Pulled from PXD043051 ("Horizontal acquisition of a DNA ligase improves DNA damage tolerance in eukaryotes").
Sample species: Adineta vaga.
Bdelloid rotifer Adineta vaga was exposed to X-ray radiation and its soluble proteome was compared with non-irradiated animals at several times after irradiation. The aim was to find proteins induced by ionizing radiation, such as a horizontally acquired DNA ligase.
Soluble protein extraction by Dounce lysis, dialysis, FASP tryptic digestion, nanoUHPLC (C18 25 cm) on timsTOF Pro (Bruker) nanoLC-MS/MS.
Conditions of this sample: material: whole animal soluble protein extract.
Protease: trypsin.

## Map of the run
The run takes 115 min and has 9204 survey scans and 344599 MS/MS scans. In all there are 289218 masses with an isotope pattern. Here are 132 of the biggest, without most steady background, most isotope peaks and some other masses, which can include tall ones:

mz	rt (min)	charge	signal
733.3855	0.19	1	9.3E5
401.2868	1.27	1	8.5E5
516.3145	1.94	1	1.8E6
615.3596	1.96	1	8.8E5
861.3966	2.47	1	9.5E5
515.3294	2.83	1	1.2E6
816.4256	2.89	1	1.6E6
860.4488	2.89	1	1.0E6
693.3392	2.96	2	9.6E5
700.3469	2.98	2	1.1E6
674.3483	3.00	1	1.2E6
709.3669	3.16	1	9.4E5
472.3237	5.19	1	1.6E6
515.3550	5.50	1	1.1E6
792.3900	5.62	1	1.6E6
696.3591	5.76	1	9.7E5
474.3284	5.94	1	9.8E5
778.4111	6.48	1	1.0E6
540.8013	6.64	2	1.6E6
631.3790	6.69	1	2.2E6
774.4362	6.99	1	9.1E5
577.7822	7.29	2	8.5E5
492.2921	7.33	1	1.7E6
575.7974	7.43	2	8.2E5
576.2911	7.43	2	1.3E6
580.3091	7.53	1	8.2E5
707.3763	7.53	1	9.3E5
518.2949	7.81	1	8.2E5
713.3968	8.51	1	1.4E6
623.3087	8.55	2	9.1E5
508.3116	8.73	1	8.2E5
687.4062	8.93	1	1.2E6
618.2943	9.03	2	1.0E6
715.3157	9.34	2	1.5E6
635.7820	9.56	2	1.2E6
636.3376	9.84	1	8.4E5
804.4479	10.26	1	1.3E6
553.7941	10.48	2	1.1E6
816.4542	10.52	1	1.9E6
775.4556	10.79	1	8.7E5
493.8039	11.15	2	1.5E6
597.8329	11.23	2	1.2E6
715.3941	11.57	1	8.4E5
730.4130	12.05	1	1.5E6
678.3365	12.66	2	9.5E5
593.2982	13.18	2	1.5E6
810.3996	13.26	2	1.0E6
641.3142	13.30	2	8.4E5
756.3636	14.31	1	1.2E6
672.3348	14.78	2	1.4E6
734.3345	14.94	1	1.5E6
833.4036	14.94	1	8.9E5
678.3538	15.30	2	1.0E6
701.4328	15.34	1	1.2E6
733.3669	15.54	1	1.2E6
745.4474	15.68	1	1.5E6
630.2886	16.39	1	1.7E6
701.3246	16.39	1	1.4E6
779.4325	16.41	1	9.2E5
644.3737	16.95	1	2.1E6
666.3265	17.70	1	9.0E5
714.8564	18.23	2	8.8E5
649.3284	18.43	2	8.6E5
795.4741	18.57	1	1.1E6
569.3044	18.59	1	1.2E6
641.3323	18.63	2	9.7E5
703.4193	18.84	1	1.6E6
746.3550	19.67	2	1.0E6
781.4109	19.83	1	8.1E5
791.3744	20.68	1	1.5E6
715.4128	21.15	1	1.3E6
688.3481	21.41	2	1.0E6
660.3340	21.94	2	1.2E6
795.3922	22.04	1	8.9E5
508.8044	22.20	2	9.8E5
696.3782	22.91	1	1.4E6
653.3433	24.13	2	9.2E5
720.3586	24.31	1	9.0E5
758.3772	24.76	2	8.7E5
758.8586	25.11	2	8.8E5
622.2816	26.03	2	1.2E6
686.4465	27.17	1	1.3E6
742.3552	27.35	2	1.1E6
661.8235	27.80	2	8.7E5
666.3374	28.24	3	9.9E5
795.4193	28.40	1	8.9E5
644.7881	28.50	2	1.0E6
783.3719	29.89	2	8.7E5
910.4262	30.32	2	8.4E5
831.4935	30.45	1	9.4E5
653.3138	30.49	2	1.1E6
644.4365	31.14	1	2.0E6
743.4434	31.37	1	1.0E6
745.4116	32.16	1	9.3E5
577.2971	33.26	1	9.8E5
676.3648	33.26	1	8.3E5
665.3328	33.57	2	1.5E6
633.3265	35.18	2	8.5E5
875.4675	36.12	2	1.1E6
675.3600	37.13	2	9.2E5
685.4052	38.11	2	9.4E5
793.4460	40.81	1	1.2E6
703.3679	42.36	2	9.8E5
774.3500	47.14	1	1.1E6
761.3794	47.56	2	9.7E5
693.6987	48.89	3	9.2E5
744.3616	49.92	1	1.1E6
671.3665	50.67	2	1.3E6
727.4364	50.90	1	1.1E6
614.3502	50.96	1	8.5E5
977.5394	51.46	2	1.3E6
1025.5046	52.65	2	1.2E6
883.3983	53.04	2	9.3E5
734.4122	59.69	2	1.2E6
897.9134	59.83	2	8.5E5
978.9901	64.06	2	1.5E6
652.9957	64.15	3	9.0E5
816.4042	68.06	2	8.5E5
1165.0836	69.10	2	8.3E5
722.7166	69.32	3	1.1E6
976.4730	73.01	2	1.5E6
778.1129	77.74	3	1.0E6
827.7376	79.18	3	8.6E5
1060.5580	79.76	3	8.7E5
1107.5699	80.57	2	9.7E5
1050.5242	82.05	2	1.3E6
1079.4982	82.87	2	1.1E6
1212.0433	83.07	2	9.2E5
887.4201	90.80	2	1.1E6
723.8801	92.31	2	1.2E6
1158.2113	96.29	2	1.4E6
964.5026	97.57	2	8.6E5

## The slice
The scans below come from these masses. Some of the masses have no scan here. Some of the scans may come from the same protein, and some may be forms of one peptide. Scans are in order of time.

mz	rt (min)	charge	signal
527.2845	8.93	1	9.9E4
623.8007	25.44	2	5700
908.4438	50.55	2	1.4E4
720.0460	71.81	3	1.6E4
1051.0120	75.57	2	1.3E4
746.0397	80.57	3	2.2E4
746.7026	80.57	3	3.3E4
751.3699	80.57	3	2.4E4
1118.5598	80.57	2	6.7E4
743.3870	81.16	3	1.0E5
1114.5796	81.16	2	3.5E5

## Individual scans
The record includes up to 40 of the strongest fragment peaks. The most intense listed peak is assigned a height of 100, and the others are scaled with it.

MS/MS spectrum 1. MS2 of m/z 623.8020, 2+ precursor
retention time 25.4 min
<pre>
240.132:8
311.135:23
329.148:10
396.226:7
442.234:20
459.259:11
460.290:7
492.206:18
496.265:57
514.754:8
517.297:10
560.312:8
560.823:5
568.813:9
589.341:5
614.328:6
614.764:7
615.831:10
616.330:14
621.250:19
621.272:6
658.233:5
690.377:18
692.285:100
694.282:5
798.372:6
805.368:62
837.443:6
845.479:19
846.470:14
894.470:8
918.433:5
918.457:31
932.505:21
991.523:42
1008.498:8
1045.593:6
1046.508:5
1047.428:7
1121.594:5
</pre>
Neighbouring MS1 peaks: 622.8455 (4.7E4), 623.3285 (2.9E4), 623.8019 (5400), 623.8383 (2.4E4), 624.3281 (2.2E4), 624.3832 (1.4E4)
Annotation: 311.135 [b3-H2O] | 329.148 [b3] | 442.234 [b4] | 492.206 [y4] | 514.754 [y9-H2O++] | 621.250 [y5] | 692.285 [y6] | 805.368 [y7] | 918.457 [y8] | 1046.508 [y9]
Peptide: EAQLIAEDSDR [firm]

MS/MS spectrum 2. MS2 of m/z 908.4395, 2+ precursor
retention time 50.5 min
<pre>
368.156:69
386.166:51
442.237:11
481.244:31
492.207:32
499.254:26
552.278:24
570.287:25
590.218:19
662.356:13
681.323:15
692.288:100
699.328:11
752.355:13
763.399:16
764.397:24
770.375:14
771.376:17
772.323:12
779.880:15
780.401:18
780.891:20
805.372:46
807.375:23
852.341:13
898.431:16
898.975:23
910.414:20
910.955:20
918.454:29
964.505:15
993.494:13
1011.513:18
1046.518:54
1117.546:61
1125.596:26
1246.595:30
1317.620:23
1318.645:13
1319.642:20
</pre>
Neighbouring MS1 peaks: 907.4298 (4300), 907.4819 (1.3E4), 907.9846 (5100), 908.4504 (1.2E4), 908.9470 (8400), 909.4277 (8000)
Relative to scan 1, the neutral mass is about 569.27 Da heavier. Recurring here: scan 1's y4, y6, y7, y8 and y9. Moved by the same mass: that scan's b3 to 898.431 (b8 here), b4 to 1011.513 (b9 here).
Annotation: 368.156 [b3-H2O] | 386.166 [b3] | 481.244 [b4-H2O] | 492.207 [y4] | 499.254 [b4] | 552.278 [b5-H2O] | 570.287 [b5] | 681.323 [b6-H2O] | 692.288 [y6] | 699.328 [b6] | 752.355 [b7-H2O] | 770.375 [b7] | 771.376 [y14-NH3++] | 779.880 [y14++] | 805.372 [y7] | 898.431 [b8] | 918.454 [y8] | 993.494 [b9-H2O] | 1011.513 [b9] | 1046.518 [y9] | 1117.546 [y10] | 1246.595 [y11] | 1317.620 [y12]
Peptide: EQQLAEAQLIAEDSDR [firm]

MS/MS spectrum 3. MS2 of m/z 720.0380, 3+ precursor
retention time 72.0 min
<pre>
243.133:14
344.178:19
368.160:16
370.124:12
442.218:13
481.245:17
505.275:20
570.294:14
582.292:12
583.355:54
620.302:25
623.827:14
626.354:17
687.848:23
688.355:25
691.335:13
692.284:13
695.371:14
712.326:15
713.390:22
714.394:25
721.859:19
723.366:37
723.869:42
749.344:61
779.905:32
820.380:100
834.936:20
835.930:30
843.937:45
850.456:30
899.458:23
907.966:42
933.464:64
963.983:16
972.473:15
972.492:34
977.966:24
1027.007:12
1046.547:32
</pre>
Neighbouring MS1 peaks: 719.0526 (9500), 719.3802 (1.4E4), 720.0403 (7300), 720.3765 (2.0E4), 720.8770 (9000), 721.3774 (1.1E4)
Annotation: 243.133 [internal LE] | 344.178 [b3] | 505.275 [y4] | 582.292 [b5-H2O] | 620.302 [y5] | 687.848 [y12++] | 688.355 [y12++ isotope] | 695.371 [b6-H2O] | 713.390 [b6] | 723.366 [y13++] | 723.869 [y13++ isotope] | 749.344 [y6] | 779.905 [y14++] | 820.380 [y7] | 834.936 [y15-H2O++] | 843.937 [y15++] | 899.458 [y16-NH3++] | 907.966 [y16++] | 933.464 [y8] | 963.983 [y17-NH3++] | 972.492 [y17++] | 1046.547 [y9]
Peptide: TLEQQLAEAQLIAEDSDRK [firm]

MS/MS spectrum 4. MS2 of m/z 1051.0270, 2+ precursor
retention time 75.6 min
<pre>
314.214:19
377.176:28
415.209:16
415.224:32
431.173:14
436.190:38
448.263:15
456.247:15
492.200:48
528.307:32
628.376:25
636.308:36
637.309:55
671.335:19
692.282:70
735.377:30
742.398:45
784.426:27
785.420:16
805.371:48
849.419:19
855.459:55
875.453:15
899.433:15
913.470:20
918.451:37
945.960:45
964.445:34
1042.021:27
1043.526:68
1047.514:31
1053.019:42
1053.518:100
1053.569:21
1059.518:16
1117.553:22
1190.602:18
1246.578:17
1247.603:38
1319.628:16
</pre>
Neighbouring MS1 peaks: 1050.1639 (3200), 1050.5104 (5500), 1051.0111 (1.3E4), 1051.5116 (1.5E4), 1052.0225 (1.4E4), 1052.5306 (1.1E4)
Compared with scan 2, the neutral mass is about 285.17 Da heavier. Recurring here: scan 2's y4, y6, y7, y8, y10 and y11. Shifted by that mass: scan 2's b3 to 671.335 (b6 here), b4 to 784.426 (b7 here), b5 to 855.459 (b8 here).
Annotation: 377.176 [y3] | 415.224 [b4] | 492.200 [y4] | 671.335 [b6] | 692.282 [y6] | 784.426 [b7] | 805.371 [y7] | 855.459 [b8] | 899.433 [y16-H2O++] | 918.451 [y8] | 1042.021 [p-H2O++] | 1117.553 [y10] | 1246.578 [y11]
Peptide: ATLEQQLAEAQLIAEDSDR [firm]

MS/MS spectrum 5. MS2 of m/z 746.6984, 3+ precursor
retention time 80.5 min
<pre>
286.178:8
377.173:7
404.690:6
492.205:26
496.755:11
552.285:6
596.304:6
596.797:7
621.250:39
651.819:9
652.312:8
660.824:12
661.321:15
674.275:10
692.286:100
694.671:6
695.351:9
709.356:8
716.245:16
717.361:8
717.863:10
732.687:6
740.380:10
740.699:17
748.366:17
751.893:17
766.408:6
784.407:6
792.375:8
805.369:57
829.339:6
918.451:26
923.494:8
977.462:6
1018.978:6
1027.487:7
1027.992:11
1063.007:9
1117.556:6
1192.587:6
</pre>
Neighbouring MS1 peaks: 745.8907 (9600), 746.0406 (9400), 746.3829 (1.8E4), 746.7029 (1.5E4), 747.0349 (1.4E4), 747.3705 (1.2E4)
Against scan 4, the neutral mass is about 137.03 Da heavier. The peaks in common include that scan's y3, y4, y6, y7, y8 and y10.
Annotation: 286.178 [b3] | 377.173 [y3] | 492.205 [y4] | 621.250 [y5] | 674.275 [y6-H2O] | 692.286 [y6] | 740.699 [p-H2O+++] | 766.408 [b7-H2O] | 784.407 [b7] | 805.369 [y7] | 918.451 [y8] | 1018.978 [y18-NH3++] | 1027.487 [y18++] | 1027.992 [y18++ isotope] | 1063.007 [y19++] | 1117.556 [y10] | 1192.587 [b11]
Peptide: IATLEQQLAEAQLIAEDSDR, carrying an aluminium ion in place of three protons (+23.958 Da) at an undetermined site [good]

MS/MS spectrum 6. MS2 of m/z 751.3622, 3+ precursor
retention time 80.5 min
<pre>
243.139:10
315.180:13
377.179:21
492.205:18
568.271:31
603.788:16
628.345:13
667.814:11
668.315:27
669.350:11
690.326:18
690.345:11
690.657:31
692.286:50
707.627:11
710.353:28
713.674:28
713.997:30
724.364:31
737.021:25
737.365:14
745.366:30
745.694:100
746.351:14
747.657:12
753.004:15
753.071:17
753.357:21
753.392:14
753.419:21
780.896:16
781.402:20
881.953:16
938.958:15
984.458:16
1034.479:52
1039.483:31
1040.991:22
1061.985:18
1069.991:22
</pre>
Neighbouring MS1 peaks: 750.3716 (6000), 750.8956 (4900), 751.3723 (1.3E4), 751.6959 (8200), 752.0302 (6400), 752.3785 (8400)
Annotation: 377.179 [y3] | 492.205 [y4] | 692.286 [y6] | 745.366 [p-H2O+++] | 745.694 [p-NH3+++] | 1034.479 [y18++] | 1069.991 [y19++]
Peptide: IATLEQQLAEAQLIAEDSDR plus a calcium ion in place of two protons (+37.947 Da), site not determined [tentative]

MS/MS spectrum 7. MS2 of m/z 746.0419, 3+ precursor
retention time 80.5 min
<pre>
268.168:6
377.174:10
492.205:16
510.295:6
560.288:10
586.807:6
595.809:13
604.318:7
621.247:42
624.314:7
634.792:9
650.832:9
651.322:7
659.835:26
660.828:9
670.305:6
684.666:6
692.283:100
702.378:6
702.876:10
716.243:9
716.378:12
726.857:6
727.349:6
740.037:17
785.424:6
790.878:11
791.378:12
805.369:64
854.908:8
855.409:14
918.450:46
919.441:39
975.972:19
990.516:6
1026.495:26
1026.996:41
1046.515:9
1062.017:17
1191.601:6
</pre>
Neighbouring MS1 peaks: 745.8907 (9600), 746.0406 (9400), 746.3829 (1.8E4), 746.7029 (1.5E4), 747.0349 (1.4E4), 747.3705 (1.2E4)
Relative to scan 5, this peptide measures about 1.97 Da lighter. Recurring here: that scan's y3, y4, y5, y6, y7 and y8. Shifted by that mass, divided by the ion's charge: scan 5's y18++ to 1026.495, y19++ to 1062.017.
Annotation: 268.168 [b3-H2O] | 377.174 [y3] | 492.205 [y4] | 510.295 [b5-H2O] | 621.247 [y5] | 634.792 [y11++] | 670.305 [y12++] | 684.666 [y18+++] | 692.283 [y6] | 726.857 [y13++] | 740.037 [p-H2O+++] | 790.878 [y14++] | 791.378 [y14++ isotope] | 805.369 [y7] | 854.908 [y15++] | 855.409 [y15++ isotope] | 918.450 [y8] | 919.441 [y16++] | 975.972 [y17++] | 1026.495 [y18++] | 1026.996 [y18++ isotope] | 1046.515 [y9] | 1062.017 [y19++]
Peptide: IATLEQQLAEAQLIAEDSDR with a sodium ion in place of a proton (+21.982 Da); the site is not settled [good]

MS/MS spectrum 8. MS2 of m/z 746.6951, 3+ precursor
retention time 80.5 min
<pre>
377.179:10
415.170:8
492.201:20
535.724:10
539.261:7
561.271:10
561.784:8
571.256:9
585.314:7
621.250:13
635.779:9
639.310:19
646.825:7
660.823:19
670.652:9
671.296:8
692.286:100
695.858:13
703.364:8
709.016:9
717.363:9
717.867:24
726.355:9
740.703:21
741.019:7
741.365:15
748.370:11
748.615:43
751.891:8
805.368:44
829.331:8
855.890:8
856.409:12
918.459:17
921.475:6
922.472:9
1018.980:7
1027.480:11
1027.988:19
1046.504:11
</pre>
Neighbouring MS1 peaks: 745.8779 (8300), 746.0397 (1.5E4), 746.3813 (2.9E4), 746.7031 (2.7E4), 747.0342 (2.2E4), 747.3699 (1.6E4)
The same precursor as scan 5 and at about the same time. Recurring here: that scan's y3, y4, y5, y6, y7, y8 and y18++.
Annotation: 377.179 [y3] | 492.201 [y4] | 621.250 [y5] | 635.779 [y11++] | 671.296 [y12++] | 692.286 [y6] | 740.703 [p-H2O+++] | 741.019 [p-NH3+++] | 805.368 [y7] | 855.890 [y15++] | 918.459 [y8] | 1018.980 [y18-NH3++] | 1027.480 [y18++] | 1027.988 [y18++ isotope] | 1046.504 [y9]
Peptide: IATLEQQLAEAQLIAEDSDR with an aluminium ion in place of three protons (+23.958 Da); the site is not settled [good]

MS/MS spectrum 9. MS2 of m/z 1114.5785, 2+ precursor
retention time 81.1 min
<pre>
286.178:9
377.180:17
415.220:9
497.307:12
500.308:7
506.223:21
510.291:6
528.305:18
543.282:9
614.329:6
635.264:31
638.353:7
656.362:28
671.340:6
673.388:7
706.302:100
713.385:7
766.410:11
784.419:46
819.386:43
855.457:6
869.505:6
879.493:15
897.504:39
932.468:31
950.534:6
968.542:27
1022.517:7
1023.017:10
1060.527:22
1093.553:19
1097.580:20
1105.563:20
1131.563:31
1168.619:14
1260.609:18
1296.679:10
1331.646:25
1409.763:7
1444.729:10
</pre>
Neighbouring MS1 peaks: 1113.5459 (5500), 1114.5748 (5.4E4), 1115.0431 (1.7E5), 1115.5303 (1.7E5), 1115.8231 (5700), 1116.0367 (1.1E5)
Annotation: no ion series assigned
Peptide: unidentified

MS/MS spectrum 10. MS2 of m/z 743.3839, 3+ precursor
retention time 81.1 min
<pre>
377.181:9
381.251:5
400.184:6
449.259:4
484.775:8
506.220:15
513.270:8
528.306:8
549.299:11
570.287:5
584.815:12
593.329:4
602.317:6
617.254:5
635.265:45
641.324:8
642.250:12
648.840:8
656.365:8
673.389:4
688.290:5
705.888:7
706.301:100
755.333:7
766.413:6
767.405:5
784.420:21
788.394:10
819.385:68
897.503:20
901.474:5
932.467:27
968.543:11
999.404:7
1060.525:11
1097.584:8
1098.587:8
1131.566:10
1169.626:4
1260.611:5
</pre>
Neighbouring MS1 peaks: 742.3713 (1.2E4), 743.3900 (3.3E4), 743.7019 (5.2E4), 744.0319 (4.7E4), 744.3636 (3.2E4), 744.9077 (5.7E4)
Annotation: no ion series assigned
Peptide: no reliable match

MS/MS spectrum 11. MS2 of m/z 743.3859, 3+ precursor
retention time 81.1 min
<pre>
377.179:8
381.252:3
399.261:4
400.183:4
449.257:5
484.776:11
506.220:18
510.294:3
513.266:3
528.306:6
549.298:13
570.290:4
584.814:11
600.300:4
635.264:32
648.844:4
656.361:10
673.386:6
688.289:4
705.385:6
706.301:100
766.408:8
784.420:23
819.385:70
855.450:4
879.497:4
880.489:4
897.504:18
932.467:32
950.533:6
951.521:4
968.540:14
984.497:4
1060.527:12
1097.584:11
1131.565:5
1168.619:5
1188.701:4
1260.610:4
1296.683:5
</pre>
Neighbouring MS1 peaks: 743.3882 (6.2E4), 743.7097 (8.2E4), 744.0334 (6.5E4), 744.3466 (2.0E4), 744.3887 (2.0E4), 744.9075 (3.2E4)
Annotation: no ion series assigned
Peptide: no reliable match

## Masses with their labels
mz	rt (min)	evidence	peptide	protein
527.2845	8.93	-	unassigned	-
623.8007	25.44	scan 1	EAQLIAEDSDR	Tropomyosin (A0A813N2Z0)
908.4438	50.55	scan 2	EQQLAEAQLIAEDSDR	Tropomyosin (A0A813N2Z0)
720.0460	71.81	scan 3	TLEQQLAEAQLIAEDSDRK	Tropomyosin (A0A813N2Z0)
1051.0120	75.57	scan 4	ATLEQQLAEAQLIAEDSDR	Tropomyosin (A0A813N2Z0)
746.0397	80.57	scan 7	IATLEQQLAEAQLIAEDSDR with a sodium ion in place of a proton (+21.982 Da); the site is not settled	Tropomyosin (A0A813N2Z0)
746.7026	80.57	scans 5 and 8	IATLEQQLAEAQLIAEDSDR with an aluminium ion in place of three protons (+23.958 Da); the site is not settled	Tropomyosin (A0A813N2Z0)
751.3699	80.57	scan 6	IATLEQQLAEAQLIAEDSDR plus a calcium ion in place of two protons (+37.947 Da), site not determined (only a guess)	Tropomyosin (A0A813N2Z0), if the peptide is right
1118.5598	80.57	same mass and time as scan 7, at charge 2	IATLEQQLAEAQLIAEDSDR with a sodium ion in place of a proton (+21.982 Da); the site is not settled	Tropomyosin (A0A813N2Z0)
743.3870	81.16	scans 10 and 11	unassigned	-
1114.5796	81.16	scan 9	unassigned	-

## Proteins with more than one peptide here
- Scans 1, 2, 3, 4, 5, 7 and 8: 5 peptides of Tropomyosin (EDS130_LOCUS1051, A0A813N2Z0, Adineta ricciae). These scans cover residues 151-171 of its 294 residues. Scan 6 may belong here too.